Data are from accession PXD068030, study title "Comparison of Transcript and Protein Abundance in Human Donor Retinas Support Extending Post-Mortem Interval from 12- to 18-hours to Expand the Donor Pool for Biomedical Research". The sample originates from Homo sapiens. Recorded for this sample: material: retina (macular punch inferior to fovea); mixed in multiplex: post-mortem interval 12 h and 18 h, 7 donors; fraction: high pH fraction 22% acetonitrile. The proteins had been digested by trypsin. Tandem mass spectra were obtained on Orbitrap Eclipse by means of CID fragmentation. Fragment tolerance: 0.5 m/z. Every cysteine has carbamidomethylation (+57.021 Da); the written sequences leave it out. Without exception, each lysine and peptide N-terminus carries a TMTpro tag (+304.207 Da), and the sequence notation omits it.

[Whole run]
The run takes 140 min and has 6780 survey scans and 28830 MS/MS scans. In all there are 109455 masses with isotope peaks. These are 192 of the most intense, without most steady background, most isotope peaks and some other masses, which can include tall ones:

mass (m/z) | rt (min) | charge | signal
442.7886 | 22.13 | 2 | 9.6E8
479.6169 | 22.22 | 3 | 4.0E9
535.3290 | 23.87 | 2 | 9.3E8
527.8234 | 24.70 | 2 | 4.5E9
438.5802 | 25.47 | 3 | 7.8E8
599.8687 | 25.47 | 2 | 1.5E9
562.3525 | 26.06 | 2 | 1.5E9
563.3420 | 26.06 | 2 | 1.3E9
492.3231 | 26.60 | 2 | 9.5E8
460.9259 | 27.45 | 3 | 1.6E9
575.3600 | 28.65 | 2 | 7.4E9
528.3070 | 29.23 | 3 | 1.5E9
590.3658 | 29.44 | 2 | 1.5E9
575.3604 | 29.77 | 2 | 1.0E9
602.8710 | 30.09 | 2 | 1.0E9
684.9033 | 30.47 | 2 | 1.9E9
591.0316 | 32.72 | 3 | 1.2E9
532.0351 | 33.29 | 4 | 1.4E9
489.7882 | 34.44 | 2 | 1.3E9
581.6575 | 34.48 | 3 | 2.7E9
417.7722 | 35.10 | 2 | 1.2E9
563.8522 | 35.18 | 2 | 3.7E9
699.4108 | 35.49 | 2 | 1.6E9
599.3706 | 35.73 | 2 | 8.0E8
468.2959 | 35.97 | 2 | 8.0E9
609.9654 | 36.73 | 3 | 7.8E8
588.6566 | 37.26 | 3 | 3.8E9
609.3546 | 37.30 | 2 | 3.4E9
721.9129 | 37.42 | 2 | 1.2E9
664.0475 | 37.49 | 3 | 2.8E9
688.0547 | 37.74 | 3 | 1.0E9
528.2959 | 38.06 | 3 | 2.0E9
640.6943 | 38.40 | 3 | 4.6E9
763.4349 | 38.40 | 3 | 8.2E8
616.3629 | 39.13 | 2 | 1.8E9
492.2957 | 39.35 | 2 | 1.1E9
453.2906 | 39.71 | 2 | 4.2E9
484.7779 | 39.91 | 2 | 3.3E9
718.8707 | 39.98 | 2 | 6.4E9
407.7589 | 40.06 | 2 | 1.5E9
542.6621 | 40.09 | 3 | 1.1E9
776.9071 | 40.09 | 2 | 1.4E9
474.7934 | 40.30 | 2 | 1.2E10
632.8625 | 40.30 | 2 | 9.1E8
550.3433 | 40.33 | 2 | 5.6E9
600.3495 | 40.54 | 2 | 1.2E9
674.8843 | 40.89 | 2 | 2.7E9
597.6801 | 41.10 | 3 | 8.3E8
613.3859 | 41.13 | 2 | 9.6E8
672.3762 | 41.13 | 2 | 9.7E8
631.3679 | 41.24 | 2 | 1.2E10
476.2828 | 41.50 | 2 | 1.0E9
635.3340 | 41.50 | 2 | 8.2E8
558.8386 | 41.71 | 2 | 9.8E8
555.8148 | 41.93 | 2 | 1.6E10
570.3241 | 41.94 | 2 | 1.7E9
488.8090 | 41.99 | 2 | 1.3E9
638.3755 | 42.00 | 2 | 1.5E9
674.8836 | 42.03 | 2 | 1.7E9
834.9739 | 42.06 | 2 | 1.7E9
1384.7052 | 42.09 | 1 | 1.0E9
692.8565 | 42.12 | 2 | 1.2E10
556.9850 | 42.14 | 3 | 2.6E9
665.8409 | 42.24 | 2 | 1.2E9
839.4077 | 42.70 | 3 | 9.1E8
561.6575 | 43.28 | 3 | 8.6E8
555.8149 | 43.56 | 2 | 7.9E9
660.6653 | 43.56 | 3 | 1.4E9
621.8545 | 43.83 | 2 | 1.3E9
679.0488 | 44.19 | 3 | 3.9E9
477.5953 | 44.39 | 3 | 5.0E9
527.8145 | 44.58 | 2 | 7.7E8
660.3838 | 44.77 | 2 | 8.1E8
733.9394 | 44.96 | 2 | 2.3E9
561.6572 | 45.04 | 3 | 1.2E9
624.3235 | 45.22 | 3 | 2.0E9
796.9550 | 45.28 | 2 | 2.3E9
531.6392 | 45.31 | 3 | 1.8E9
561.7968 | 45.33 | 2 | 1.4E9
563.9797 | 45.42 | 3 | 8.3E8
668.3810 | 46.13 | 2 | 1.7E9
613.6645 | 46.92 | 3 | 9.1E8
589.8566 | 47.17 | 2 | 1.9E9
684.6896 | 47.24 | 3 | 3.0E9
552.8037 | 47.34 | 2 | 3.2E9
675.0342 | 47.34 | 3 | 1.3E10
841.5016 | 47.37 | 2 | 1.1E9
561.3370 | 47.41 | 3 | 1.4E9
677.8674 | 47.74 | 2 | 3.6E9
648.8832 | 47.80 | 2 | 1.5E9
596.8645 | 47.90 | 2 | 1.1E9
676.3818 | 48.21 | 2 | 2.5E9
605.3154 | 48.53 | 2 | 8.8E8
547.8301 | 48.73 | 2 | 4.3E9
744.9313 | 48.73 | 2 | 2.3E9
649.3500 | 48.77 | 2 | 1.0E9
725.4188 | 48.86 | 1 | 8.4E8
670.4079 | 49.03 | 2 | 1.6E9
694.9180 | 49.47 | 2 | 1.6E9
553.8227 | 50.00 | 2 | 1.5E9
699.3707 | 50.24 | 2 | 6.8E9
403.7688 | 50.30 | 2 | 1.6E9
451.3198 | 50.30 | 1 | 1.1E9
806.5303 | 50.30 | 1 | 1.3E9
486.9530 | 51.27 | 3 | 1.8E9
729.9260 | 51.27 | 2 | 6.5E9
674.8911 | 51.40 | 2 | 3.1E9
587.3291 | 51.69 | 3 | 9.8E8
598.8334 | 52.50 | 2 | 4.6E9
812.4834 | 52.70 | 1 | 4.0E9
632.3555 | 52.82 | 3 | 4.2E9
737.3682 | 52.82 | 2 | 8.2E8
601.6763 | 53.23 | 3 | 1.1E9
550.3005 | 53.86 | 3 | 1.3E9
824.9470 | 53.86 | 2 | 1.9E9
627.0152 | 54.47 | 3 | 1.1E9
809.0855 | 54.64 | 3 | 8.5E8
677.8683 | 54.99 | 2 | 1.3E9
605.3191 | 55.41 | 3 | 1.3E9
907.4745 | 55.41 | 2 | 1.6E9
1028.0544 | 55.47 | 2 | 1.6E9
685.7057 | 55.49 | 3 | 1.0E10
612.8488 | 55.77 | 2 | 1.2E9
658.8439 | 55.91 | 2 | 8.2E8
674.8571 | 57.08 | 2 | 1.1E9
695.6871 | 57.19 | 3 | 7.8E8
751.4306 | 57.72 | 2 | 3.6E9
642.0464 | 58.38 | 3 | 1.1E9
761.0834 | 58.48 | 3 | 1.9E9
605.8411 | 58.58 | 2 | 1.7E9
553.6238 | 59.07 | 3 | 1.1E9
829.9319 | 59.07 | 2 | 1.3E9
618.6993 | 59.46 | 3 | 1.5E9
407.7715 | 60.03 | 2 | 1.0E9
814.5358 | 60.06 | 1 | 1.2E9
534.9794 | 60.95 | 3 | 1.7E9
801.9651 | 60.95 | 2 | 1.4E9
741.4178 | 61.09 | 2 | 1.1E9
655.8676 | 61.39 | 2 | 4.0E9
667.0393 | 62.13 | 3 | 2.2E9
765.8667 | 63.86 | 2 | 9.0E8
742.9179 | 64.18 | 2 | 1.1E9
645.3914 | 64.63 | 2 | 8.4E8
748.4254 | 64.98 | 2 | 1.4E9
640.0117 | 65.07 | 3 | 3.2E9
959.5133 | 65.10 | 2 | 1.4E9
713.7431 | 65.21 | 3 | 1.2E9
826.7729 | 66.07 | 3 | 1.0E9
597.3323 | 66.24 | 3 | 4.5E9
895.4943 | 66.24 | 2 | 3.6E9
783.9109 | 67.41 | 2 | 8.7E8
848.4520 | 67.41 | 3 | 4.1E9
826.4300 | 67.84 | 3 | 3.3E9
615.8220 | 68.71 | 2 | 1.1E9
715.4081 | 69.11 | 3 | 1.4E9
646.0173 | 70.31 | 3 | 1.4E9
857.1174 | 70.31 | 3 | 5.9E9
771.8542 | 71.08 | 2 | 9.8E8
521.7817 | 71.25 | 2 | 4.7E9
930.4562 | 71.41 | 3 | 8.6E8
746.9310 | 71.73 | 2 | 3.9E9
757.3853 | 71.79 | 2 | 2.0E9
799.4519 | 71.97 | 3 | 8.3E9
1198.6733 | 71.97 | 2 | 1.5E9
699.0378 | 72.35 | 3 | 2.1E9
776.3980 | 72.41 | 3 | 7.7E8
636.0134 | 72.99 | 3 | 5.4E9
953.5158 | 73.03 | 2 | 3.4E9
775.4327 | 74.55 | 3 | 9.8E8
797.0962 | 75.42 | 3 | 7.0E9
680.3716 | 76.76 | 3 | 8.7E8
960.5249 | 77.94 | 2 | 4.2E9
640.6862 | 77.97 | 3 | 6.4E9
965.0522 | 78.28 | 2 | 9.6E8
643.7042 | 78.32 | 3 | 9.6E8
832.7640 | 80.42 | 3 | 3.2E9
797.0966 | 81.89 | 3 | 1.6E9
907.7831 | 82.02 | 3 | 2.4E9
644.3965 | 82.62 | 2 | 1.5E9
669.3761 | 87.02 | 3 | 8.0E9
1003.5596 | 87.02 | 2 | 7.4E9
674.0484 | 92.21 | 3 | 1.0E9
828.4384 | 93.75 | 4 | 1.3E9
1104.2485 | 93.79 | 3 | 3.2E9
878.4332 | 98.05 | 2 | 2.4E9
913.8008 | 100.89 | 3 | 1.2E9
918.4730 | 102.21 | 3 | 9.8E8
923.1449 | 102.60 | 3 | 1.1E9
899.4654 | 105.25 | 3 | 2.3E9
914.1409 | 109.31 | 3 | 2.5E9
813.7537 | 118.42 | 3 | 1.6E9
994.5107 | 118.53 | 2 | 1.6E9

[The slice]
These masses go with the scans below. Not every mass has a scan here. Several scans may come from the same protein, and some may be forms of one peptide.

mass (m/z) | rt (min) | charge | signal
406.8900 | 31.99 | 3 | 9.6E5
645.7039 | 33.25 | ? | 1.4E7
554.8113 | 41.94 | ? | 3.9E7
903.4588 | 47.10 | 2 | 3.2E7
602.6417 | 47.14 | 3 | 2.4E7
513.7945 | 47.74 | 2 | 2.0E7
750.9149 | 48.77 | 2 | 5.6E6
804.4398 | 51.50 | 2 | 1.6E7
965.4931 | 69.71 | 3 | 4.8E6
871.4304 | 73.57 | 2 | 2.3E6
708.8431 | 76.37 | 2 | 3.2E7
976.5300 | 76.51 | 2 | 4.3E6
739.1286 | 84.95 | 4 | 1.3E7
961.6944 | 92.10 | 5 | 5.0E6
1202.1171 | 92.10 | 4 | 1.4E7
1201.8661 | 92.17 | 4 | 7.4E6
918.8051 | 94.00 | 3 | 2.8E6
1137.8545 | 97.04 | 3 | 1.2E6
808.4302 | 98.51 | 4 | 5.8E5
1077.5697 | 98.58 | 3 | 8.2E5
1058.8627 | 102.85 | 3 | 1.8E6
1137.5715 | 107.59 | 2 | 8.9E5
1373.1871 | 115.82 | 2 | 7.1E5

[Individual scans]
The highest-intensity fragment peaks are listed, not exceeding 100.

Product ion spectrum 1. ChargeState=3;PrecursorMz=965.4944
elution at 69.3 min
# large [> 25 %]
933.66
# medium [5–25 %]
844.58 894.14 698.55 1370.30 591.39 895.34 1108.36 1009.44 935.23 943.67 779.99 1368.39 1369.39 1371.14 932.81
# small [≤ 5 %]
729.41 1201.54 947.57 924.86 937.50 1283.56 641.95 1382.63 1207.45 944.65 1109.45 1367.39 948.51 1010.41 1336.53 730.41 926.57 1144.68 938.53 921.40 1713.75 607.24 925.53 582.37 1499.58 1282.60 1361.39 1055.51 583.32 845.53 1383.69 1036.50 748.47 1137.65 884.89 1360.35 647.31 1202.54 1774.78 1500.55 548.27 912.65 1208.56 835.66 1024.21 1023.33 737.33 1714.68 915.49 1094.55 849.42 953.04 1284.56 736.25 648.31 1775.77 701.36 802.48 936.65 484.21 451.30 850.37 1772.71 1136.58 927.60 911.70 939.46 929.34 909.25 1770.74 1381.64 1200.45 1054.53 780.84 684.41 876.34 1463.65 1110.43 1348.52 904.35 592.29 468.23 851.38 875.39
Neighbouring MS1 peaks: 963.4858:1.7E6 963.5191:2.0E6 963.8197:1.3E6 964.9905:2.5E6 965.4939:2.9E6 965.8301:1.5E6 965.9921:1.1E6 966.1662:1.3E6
Top candidate: KNNTDTLYEVVCLESESER (very strong, 99%)
Protein: Rab GTPase-activating protein 1 (RABGAP1, Q9Y3P9)
Fragment ions:
y5: 607.24
y8: 1009.44
y9: 1108.36
y10: 1207.45
y11: 1336.53
y12: 1499.58
y14: 1713.75
b5(2+): 591.39
b6: 1282.60
b6(2+): 641.95
b7(2+): 698.55
b8(2+): 779.99
b9(2+): 844.58
b10(2+): 894.14
b11(2+): 943.67
b14(2+): 1144.68
b3-H2O: 947.57
a3: 937.50
y8 iso1: 1010.41
y9 iso1: 1109.45
y10 iso1: 1208.56
y12 iso1: 1500.55
y14 iso1: 1714.68

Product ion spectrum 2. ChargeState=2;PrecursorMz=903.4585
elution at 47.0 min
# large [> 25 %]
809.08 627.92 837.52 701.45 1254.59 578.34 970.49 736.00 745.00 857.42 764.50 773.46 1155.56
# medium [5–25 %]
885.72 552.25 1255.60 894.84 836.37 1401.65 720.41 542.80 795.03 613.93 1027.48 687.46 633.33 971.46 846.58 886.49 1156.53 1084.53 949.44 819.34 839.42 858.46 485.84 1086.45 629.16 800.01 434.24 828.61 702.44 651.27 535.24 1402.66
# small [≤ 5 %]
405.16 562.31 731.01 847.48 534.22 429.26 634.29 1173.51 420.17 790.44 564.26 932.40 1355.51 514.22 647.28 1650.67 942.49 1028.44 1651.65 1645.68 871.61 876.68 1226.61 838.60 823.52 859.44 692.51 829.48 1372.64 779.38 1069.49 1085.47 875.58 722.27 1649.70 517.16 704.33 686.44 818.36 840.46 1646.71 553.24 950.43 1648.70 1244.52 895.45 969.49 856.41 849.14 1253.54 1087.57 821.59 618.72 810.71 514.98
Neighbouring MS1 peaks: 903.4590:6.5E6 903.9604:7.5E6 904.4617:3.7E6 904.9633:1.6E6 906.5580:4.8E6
Top candidate: EQASHLGGAVFSGAGN (very strong, 99%)
Protein: Beta-synuclein (SNCB, Q16143)
Fragment ions:
y5: 405.16
y6: 552.25
y7: 651.27
y8: 722.27
y9: 779.38
y10: 836.37
y11: 949.44
y12: 1086.45
y13: 1173.51
y14: 1244.52
y15: 1372.64
b1: 434.24
b2: 562.31
b3: 633.33
b4: 720.41
b5: 857.42
b6: 970.49
b7: 1027.48
b8: 1084.53
b8(2+): 542.80
b9: 1155.56
b10: 1254.59
b10(2+): 627.92
b11: 1401.65
b11(2+): 701.45
b12(2+): 745.00
b13(2+): 773.46
b14(2+): 809.08
b15(2+): 837.52
y8-H2O: 704.33
y10-H2O: 818.36
y10-NH3: 819.34
y11-NH3: 932.40
y12-NH3: 1069.49
y14-H2O(2+): 613.93
y15-NH3: 1355.51
b5-H2O: 839.42
b12-H2O(2+): 736.00
b13-H2O(2+): 764.50
a6: 942.49
b9(2+) or y13-H2O(2+): 578.34
y6 iso1: 553.24
b5 iso1: 858.46
y11 iso1: 950.43
b6 iso1: 971.46
b7 iso1: 1028.44
b8 iso1: 1085.47
y12 iso1: 1087.57
b10 iso1: 1255.60
b11 iso1: 1402.66

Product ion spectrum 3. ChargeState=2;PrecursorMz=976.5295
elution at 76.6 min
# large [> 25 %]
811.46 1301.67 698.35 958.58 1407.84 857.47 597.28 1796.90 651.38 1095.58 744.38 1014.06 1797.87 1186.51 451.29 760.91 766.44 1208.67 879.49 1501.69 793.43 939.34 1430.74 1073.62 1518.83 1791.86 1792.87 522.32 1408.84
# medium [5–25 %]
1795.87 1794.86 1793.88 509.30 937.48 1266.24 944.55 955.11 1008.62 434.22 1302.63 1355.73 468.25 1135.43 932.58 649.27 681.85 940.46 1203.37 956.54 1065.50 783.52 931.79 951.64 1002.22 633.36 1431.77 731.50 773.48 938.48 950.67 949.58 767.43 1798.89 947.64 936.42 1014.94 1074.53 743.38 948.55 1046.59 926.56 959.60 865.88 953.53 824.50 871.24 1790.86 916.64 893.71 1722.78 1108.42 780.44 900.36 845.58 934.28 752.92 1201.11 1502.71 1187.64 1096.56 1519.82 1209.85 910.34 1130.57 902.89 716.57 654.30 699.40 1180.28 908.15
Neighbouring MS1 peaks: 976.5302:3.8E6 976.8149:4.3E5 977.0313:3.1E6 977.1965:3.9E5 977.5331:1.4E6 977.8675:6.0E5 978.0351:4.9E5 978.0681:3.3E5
Top candidate: EYFLSEIDEAK (very strong, 99%)
Protein: Kelch-like protein 41 (KLHL41, O60662)
Fragment ions:
y1: 451.29
y2: 522.32
y3: 651.38
y4: 766.44
y5: 879.49
y6: 1008.62
y7: 1095.58
y8: 1208.67
y9: 1355.73
y10: 1518.83
b1: 434.22
b2: 597.28
b3: 744.38
b4: 857.47
b5: 944.55
b6: 1073.62
b7: 1186.51
b8: 1301.67
b9: 1430.74
b10: 1501.69
y3-H2O: 633.36
b5-H2O: 926.56
y4 iso1: 767.43
b6 iso1: 1074.53
y7 iso1: 1096.56
b7 iso1: 1187.64
y8 iso1: 1209.85
b8 iso1: 1302.63
b9 iso1: 1431.77
b10 iso1: 1502.71
y10 iso1: 1519.82

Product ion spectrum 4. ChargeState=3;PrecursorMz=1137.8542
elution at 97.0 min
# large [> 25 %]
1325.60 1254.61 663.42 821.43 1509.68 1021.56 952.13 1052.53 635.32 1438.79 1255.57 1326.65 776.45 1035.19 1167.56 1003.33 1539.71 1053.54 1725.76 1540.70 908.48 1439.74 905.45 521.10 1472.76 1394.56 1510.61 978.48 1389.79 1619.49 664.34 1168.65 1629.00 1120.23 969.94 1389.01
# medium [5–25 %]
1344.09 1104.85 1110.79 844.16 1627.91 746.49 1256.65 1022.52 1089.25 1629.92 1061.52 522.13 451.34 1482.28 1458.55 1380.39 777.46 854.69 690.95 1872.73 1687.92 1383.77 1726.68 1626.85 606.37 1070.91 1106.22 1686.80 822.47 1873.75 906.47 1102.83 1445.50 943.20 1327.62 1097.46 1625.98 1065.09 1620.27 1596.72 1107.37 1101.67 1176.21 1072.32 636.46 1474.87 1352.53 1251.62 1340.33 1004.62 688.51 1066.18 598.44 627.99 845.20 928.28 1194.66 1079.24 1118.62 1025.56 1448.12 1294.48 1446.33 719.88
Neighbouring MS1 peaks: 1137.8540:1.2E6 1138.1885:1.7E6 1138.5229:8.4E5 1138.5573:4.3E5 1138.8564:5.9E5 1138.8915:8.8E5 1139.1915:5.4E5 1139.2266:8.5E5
Top candidate: ASGDGESLDEDSEFTLASDFEIGHFFRE (strong, 90%)
Protein: Nucleosome assembly protein 1-like 4 (NAP1L4, Q99733)
Fragment ions:
y3: 451.34
y4: 598.44
y7: 905.45
y11: 1383.77
y24(2+): 1389.01
b4: 635.32
b6: 821.43
b8: 1021.56
b13: 1596.72
b9-H2O: 1118.62
b14-H2O: 1725.76
b7 or y15(2+): 908.48
b4 iso1: 636.46
b6 iso1: 822.47
y7 iso1: 906.47
b8 iso1: 1022.52
b14-H2O iso1: 1726.68

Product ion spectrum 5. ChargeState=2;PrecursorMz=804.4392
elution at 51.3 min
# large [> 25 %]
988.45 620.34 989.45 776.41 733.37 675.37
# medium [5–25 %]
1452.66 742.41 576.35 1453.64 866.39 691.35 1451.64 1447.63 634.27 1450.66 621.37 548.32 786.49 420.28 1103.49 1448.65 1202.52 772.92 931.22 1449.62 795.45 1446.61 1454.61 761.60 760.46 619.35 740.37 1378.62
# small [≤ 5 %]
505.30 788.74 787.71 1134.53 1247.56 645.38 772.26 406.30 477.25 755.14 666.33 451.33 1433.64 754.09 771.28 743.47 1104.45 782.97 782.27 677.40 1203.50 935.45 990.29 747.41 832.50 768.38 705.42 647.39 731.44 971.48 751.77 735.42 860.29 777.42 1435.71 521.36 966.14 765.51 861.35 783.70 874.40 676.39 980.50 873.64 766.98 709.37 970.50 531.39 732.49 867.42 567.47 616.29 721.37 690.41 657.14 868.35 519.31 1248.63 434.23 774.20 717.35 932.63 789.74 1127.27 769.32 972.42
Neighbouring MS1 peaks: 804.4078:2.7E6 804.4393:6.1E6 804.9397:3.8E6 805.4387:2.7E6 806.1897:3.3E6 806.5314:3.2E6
Top candidate: DAVWVLDSGSVR (strong, 95%)
Protein: Sulfhydryl oxidase 2 (QSOX2, Q6ZRP7)
Fragment ions:
y5: 505.30
y6: 620.34
y7: 733.37
y8: 832.50
b1: 420.28
b4: 776.41
b6: 988.45
b7: 1103.49
b9: 1247.56
b11: 1433.64
y6 iso1: 621.37
b4 iso1: 777.42
b6 iso1: 989.45
b7 iso1: 1104.45
b9 iso1: 1248.63

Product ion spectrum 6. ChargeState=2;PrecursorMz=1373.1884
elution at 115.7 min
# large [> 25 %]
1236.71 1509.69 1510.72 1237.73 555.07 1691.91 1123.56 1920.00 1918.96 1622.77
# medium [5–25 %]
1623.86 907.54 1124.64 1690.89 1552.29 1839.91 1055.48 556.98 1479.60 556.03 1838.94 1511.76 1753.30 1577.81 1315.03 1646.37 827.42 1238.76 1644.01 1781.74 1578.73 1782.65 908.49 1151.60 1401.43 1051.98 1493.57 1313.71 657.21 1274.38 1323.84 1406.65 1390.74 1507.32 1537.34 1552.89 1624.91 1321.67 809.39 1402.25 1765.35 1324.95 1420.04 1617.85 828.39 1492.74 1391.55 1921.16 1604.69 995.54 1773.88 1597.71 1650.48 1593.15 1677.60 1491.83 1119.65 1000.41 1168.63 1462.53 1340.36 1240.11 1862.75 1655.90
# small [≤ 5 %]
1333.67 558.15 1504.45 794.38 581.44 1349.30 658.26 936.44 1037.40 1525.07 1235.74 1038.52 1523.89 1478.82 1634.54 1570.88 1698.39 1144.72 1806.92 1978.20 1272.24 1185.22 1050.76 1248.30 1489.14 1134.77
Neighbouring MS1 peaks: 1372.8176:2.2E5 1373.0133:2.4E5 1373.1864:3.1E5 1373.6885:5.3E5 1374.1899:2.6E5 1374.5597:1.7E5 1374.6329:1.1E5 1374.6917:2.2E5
Top candidate: FEVNISELPDEIDISSYIEQT (strong, 90%)
Protein: Spliceosome RNA helicase DDX39B (DDX39B, Q13838)
Fragment ions:
y7: 827.42
y9: 1055.48
y10: 1168.63
y13: 1509.69
y14: 1622.77
y16: 1838.94
b2: 581.44
b4: 794.38
b5: 907.54
b7: 1123.56
b8: 1236.71
b9: 1333.67
b11: 1577.81
b12: 1690.89
b14: 1918.96
y7-H2O: 809.39
y9-H2O: 1037.40
y10-NH3: 1151.60
y13-NH3: 1492.74
y14-H2O: 1604.69
y7 iso1: 828.39
b5 iso1: 908.49
b7 iso1: 1124.64
b8 iso1: 1237.73
y13 iso1: 1510.72
b11 iso1: 1578.73
y14 iso1: 1623.86
y16 iso1: 1839.91
b14 iso1: 1920.00

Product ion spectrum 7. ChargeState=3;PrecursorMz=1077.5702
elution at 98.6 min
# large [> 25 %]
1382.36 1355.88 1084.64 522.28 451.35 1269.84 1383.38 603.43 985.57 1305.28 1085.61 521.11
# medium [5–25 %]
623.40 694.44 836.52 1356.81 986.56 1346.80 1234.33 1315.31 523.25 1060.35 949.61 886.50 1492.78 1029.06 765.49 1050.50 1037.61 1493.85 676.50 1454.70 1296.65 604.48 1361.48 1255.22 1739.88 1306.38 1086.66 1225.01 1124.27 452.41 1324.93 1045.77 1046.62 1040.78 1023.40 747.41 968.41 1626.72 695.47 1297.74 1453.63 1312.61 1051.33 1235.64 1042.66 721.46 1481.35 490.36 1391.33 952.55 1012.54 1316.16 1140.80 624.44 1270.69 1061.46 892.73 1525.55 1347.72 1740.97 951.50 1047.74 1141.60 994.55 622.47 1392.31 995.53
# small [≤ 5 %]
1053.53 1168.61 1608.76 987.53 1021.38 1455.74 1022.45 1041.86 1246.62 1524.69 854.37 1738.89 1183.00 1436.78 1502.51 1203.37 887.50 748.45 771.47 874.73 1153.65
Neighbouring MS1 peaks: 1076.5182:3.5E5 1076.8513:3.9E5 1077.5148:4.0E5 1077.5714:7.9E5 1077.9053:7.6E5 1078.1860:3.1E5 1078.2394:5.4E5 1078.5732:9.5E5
Top candidate: GQIPADVVPDPVDMPLEMADAAATAK (very strong, 99%)
Protein: CAP-Gly domain-containing linker protein 4 (CLIP4, Q8N3C7)
Fragment ions:
y1: 451.35
y2: 522.28
y3: 623.40
y4: 694.44
y5: 765.49
y6: 836.52
y7: 951.50
y9: 1153.65
y12: 1492.78
b2: 490.36
b3: 603.43
b5: 771.47
b6: 886.50
b7: 985.57
b8: 1084.64
b10: 1296.65
y4-H2O: 676.50
y1 iso1: 452.41
y2 iso1: 523.25
b3 iso1: 604.48
y3 iso1: 624.44
y4 iso1: 695.47
b6 iso1: 887.50
b7 iso1: 986.56
b8 iso1: 1085.61
b10 iso1: 1297.74
y12 iso1: 1493.85

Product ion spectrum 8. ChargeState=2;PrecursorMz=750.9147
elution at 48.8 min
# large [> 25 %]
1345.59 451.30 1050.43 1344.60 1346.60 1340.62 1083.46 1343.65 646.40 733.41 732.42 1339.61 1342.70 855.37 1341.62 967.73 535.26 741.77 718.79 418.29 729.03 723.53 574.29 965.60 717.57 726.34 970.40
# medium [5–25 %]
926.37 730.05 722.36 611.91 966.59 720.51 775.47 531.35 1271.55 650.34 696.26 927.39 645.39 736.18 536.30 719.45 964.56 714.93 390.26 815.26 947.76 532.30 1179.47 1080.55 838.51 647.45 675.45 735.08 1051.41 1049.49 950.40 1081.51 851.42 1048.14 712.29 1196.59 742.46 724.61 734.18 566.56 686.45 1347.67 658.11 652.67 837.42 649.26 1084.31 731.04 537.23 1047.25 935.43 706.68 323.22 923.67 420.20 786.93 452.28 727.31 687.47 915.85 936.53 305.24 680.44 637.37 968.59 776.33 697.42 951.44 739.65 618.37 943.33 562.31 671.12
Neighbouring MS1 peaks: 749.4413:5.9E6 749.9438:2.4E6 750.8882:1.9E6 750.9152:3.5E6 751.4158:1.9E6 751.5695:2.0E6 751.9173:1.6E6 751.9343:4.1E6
Top candidate: ILDECDK (very strong, 99%)
Protein: Spliceosome RNA helicase DDX39B (DDX39B, Q13838)
Fragment ions:
y1: 451.30
y3: 726.34
y4: 855.37
y5: 970.40
y6: 1083.46
b1: 418.29
b2: 531.35
b3: 646.40
b4: 775.47
b5: 935.43
b6: 1050.43
y4-H2O: 837.42
a1: 390.26
a3: 618.37
prec-H2O(2+): 741.77
y1 iso1: 452.28
b3 iso1: 647.45
y3 iso1: 727.31
b4 iso1: 776.33
b6 iso1: 1051.41
y6 iso1: 1084.31

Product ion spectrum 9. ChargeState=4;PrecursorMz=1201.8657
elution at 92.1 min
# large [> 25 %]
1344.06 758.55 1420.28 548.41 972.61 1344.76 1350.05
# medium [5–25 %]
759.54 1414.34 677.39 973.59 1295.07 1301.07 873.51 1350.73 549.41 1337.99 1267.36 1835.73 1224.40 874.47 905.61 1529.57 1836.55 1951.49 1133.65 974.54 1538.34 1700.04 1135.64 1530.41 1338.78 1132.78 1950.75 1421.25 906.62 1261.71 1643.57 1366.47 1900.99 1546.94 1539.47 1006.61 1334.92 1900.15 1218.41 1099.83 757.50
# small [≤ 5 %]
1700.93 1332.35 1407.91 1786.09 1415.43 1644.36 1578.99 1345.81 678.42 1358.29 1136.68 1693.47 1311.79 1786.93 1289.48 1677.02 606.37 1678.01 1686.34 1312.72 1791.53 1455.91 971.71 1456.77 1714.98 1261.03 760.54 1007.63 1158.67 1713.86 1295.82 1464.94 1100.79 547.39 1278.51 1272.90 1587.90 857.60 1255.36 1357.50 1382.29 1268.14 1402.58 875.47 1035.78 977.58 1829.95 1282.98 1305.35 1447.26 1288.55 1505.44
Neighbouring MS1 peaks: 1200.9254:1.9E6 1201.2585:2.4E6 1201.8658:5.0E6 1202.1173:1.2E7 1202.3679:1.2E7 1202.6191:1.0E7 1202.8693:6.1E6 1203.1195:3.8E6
Top candidate: ETAAPVVPELSSDIDSSNFDDIEDDKGDVETFPIPK (very strong, 99%)
Protein: Rho-associated protein kinase 2 (ROCK2, O75116)
Fragment ions:
y2: 548.41
y4: 758.55
y5: 905.61
y6: 1006.61
y7: 1135.64
y12(2+): 977.58
y18(2+): 1344.76
b3: 606.37
b4: 677.39
b6: 873.51
b7: 972.61
b10: 1311.79
b14: 1713.86
b26(2+): 1700.04
b28(2+): 1786.09
b29(2+): 1835.73
b30(2+): 1900.15
b22-H2O(2+): 1295.07
y2 iso1: 549.41
b4 iso1: 678.42
y4 iso1: 759.54
y5 iso1: 906.62
b7 iso1: 973.59
y6 iso1: 1007.63
y7 iso1: 1136.68
b10 iso1: 1312.72
b14 iso1: 1714.98

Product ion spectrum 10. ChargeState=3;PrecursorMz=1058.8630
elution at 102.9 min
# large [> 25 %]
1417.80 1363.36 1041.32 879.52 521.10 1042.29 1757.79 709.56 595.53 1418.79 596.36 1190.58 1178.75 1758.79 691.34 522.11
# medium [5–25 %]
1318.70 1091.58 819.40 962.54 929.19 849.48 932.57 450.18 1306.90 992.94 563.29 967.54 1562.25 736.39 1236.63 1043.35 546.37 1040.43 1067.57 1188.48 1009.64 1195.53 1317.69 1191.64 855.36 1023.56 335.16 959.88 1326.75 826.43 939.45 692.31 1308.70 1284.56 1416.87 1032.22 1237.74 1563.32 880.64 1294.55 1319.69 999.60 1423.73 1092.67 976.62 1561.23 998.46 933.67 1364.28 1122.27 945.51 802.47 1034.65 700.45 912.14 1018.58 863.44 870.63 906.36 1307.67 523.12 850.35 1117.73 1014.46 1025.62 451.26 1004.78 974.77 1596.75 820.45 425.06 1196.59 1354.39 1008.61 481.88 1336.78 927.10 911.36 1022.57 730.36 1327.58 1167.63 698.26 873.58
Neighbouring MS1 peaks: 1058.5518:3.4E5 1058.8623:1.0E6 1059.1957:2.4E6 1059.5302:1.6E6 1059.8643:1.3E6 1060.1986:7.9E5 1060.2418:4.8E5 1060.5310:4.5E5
Top candidate: GMENLLEVQVPEDVEQQLQQLDCR (very strong, 99%)
Protein: Protein HGH1 homolog (HGH1, Q9BTY7)
Fragment ions:
y2: 335.16
y3: 450.18
y4: 563.29
y5: 691.34
y6: 819.40
y7: 932.57
y9: 1188.48
y10: 1317.69
y14: 1757.79
y14(2+): 879.52
y15(2+): 929.19
y16(2+): 992.94
b4: 736.39
b5: 849.48
b6: 962.54
b7: 1091.58
b8: 1190.58
b9: 1318.70
b10: 1417.80
b10(2+): 709.56
b17(2+): 1122.27
b18(2+): 1178.75
b20(2+): 1306.90
b21(2+): 1363.36
b6-NH3: 945.51
b21-H2O(2+): 1354.39
y3 iso1: 451.26
y5 iso1: 692.31
y6 iso1: 820.45
b5 iso1: 850.35
y7 iso1: 933.67
b7 iso1: 1092.67
b8 iso1: 1191.64
b9 iso1: 1319.69
b10 iso1: 1418.79
y14 iso1: 1758.79

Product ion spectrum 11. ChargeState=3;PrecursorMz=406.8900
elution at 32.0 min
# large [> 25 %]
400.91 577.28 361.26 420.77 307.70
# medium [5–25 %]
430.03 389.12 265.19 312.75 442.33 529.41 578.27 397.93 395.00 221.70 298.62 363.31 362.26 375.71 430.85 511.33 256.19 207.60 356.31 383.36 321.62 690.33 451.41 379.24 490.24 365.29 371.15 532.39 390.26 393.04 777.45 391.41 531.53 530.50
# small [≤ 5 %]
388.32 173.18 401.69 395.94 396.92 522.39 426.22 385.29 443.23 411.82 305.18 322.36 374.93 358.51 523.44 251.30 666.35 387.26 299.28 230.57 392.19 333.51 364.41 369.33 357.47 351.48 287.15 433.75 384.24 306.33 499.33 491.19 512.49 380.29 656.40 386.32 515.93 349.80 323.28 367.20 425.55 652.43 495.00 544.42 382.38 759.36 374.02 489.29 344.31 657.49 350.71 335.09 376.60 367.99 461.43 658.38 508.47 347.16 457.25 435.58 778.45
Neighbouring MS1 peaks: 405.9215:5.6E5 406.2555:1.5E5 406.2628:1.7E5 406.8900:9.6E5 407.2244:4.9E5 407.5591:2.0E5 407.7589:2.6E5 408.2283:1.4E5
Top candidate: HSISEWR (very strong, 98%)
Protein: Membrane-associated phosphatidylinositol transfer protein 2 (PITPNM2, Q9BZ72)
Fragment ions:
y2: 361.26
y3: 490.24
y4: 577.28
y5: 690.33
y6: 777.45
y6(2+): 389.12
b1: 442.33
b1(2+): 221.70
b2: 529.41
b2(2+): 265.19
b5(2+): 430.03
b2-H2O: 511.33
b4-H2O(2+): 356.31
b5-H2O(2+): 420.77
prec-H2O(3+): 400.91
y2 iso1: 362.26
b1 iso1: 443.23
y3 iso1: 491.19
b2-H2O iso1: 512.49
b2 iso1: 530.50
y4 iso1: 578.27
y6 iso1: 778.45

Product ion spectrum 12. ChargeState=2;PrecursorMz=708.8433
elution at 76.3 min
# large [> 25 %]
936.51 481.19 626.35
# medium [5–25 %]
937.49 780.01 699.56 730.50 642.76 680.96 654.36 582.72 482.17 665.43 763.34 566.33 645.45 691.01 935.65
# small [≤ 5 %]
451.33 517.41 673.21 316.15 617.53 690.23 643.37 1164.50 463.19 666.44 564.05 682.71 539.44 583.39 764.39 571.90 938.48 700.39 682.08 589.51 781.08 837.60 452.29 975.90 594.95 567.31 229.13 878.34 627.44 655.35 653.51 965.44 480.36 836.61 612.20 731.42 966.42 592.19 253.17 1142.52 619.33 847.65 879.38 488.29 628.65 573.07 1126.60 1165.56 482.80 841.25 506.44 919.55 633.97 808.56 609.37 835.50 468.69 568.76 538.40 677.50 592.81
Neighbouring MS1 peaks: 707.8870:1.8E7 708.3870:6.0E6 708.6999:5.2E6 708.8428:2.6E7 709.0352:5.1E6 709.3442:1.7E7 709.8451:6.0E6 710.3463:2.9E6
Top candidate: FSDPGQPMSF (very strong, 99%)
Protein: Nucleosome assembly protein 1-like 4 (NAP1L4, Q99733)
Fragment ions:
y4: 481.19
y7: 763.34
b2: 539.44
b3: 654.36
b6: 936.51
b8: 1164.50
y4-H2O: 463.19
a3: 626.35
prec-H2O(2+): 699.56
y4 iso1: 482.17
b3 iso1: 655.35
y7 iso1: 764.39
b6 iso1: 937.49
b8 iso1: 1165.56

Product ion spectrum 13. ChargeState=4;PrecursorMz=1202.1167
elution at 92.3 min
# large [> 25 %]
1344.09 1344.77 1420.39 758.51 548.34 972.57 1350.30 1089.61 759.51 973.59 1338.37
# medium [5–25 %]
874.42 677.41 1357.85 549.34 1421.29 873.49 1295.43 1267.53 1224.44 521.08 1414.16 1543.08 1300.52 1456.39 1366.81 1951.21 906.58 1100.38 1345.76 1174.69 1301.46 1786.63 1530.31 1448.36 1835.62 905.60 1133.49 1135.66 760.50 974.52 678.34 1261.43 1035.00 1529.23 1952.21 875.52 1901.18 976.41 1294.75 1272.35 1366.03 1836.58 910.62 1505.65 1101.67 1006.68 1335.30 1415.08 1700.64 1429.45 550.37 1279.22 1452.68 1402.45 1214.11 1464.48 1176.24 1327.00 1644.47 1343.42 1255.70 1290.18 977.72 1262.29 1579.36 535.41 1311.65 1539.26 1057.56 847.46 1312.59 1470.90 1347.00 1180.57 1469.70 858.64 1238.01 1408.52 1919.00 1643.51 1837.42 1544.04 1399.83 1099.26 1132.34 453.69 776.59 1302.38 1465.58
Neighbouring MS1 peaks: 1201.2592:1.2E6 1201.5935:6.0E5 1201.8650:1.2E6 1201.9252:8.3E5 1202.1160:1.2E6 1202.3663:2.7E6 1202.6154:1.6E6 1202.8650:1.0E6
Top candidate: ETAAPVVPELSSDIDSSNFDDIEDDKGDVETFPIPK at M+1 (moderate, 80%); else ETAAPVVPELSSDIDSSN[Deamidated]FDDIEDDKGDVETFPIPK (very weak, 5%)
A deamidated peptide is hard to tell from a heavier isotope of the unmodified one.
Protein: Rho-associated protein kinase 2 (ROCK2, O75116)
Fragment ions for the leading candidate:
y2: 548.34
y4: 758.51
y5: 905.60
y6: 1006.68
y7: 1135.66
y12(2+): 977.72
y13(2+): 1035.00
y18(2+): 1344.77
b4: 677.41
b6: 873.49
b7: 972.57
b10: 1311.65
b29(2+): 1835.62
b9-H2O: 1180.57
y2 iso1: 549.34
b4 iso1: 678.34
y4 iso1: 759.51
b7 iso1: 973.59
b10 iso1: 1312.59

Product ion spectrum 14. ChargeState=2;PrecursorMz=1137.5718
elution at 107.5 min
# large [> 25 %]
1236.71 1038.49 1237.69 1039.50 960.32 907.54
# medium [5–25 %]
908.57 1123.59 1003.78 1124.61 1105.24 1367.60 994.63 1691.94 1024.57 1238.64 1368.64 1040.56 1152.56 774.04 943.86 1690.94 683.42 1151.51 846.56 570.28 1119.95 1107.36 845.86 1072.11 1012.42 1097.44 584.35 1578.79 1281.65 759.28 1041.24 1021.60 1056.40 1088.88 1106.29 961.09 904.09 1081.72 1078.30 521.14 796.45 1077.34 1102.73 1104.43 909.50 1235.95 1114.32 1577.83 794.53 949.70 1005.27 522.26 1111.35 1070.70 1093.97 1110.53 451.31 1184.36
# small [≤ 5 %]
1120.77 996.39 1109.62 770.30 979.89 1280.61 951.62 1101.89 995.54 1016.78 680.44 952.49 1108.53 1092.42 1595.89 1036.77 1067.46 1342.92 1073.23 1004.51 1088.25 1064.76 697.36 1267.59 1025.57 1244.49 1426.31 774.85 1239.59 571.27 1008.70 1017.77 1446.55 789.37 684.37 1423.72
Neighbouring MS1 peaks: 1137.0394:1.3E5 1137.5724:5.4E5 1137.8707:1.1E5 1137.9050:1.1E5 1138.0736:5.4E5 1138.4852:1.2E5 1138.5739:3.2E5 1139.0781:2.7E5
Compared with scan 6, the neutral mass is about 471.23 Da lighter. Recurring here: that scan's b4, b5, b7, b8, b11 and b12. Moved by the same mass: scan 6's y9 to 584.35 (y5 here), y10 to 697.36 (y6 here), y13 to 1038.49 (y9 here), y14 to 1151.51 (y10 here), y16 to 1367.60 (y12 here).
Top candidate: FEVNISELPDEIDISSY (very strong, 99%)
Protein: Spliceosome RNA helicase DDX39B (DDX39B, Q13838)
Fragment ions:
y5: 584.35
y6: 697.36
y9: 1038.49
y10: 1151.51
y11: 1280.61
y12: 1367.60
b3: 680.44
b4: 794.53
b5: 907.54
b6: 994.63
b7: 1123.59
b8: 1236.71
b11: 1577.83
b12: 1690.94
y4-H2O: 451.31
b5 iso1: 908.57
b6 iso1: 995.54
y9 iso1: 1039.50
b7 iso1: 1124.61
b8 iso1: 1237.69
y12 iso1: 1368.64

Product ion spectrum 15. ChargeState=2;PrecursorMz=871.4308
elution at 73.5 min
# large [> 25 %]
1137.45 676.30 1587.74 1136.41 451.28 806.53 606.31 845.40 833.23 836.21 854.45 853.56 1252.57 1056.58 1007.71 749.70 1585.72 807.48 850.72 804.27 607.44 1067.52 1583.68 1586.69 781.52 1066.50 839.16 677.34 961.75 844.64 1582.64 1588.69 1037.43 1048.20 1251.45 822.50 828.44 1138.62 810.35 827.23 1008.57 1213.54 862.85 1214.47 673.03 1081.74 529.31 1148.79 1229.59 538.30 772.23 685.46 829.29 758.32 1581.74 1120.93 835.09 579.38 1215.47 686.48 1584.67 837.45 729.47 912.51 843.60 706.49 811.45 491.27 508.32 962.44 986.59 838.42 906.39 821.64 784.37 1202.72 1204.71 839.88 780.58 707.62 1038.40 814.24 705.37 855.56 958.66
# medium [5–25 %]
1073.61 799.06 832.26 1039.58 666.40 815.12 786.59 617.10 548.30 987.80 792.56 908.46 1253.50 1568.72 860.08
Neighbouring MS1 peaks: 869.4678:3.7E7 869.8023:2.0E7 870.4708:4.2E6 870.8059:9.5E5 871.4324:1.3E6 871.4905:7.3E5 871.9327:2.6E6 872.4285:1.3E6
Top candidate: WDVMTEFPQER (strong, 90%)
Protein: Kelch-like protein 41 (KLHL41, O60662)
Fragment ions:
y4: 529.31
y5: 676.30
y7: 906.39
y8: 1037.43
y9: 1136.41
y10: 1251.45
b1: 491.27
b2: 606.31
b3: 705.37
b4: 836.21
b6: 1066.50
b7: 1213.54
y8 iso1: 1038.40

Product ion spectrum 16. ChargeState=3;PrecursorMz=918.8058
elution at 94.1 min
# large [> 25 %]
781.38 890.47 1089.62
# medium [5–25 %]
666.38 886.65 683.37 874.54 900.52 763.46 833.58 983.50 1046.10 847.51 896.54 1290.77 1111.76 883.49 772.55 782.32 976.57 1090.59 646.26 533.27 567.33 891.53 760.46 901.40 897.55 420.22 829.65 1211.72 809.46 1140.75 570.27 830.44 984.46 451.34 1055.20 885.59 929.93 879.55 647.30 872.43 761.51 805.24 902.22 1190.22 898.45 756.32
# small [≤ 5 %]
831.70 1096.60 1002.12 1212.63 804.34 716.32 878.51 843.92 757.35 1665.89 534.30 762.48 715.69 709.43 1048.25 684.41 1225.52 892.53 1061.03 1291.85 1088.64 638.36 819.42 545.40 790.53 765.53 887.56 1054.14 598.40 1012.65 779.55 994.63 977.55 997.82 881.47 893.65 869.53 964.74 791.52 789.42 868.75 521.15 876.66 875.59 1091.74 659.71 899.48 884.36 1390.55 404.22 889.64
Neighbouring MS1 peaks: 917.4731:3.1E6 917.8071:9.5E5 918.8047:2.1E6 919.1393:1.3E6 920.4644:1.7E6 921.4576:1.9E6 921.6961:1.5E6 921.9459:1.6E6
Top candidate: EVNISELPDEIDISSYIEQTR (very strong, 99%)
Protein: Spliceosome RNA helicase DDX39B (DDX39B, Q13838)
Fragment ions:
y3: 404.22
y4: 533.27
y5: 646.26
y6: 809.46
y7: 896.54
y8: 983.50
y9: 1096.60
y10: 1211.72
y14: 1665.89
y14(2+): 833.58
b4: 760.46
b5: 847.51
b6: 976.57
b7: 1089.62
b11(2+): 772.55
b13(2+): 886.65
b20(2+): 1290.77
b11-H2O(2+): 763.46
y19(2+) or b17(2+): 1111.76
y4 iso1: 534.30
b4 iso1: 761.51
y7 iso1: 897.55
b6 iso1: 977.55
y8 iso1: 984.46
b7 iso1: 1090.59
y10 iso1: 1212.63

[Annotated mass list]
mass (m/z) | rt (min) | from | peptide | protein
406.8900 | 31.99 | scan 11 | HSISEWR | PITPNM2
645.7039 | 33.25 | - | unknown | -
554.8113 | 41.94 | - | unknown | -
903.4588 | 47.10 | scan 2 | EQASHLGGAVFSGAGN | SNCB
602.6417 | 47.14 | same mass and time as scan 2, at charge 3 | EQASHLGGAVFSGAGN | SNCB
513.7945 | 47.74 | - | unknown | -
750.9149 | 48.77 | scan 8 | ILDECDK | DDX39B
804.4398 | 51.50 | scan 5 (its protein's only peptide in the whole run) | DAVWVLDSGSVR | QSOX2 (rests on one peptide)
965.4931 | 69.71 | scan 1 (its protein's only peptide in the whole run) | KNNTDTLYEVVCLESESER | RABGAP1 (rests on one peptide)
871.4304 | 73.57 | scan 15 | WDVMTEFPQER | KLHL41
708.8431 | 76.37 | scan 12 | FSDPGQPMSF | NAP1L4
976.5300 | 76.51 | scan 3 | EYFLSEIDEAK | KLHL41
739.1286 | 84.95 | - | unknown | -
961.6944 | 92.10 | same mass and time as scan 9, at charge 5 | ETAAPVVPELSSDIDSSNFDDIEDDKGDVETFPIPK | ROCK2
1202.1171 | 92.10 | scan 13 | ETAAPVVPELSSDIDSSNFDDIEDDKGDVETFPIPK at M+1 (uncertain) | ROCK2
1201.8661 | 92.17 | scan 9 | ETAAPVVPELSSDIDSSNFDDIEDDKGDVETFPIPK | ROCK2
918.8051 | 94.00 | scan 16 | EVNISELPDEIDISSYIEQTR | DDX39B
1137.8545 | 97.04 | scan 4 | ASGDGESLDEDSEFTLASDFEIGHFFRE | NAP1L4
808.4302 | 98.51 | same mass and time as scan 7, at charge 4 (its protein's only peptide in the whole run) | GQIPADVVPDPVDMPLEMADAAATAK | CLIP4 (rests on one peptide)
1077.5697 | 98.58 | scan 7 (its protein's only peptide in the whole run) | GQIPADVVPDPVDMPLEMADAAATAK | CLIP4 (rests on one peptide)
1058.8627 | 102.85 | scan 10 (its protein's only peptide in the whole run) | GMENLLEVQVPEDVEQQLQQLDCR | HGH1 (rests on one peptide)
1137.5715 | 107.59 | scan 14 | FEVNISELPDEIDISSY | DDX39B
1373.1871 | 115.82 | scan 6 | FEVNISELPDEIDISSYIEQT | DDX39B

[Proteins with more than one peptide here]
- Scans 3 and 15: 2 peptides of Kelch-like protein 41 (KLHL41, O60662). These scans cover residues 60-70 and 522-532 of its 606 residues.
- Scans 4 and 12: 2 peptides of Nucleosome assembly protein 1-like 4 (NAP1L4, Q99733). These scans cover residues 195-204 and 298-325 of its 375 residues.
- Scans 6, 8, 14 and 16: 4 peptides of Spliceosome RNA helicase DDX39B (DDX39B, Q13838). These scans cover residues 194-200 and 407-428 of its 428 residues.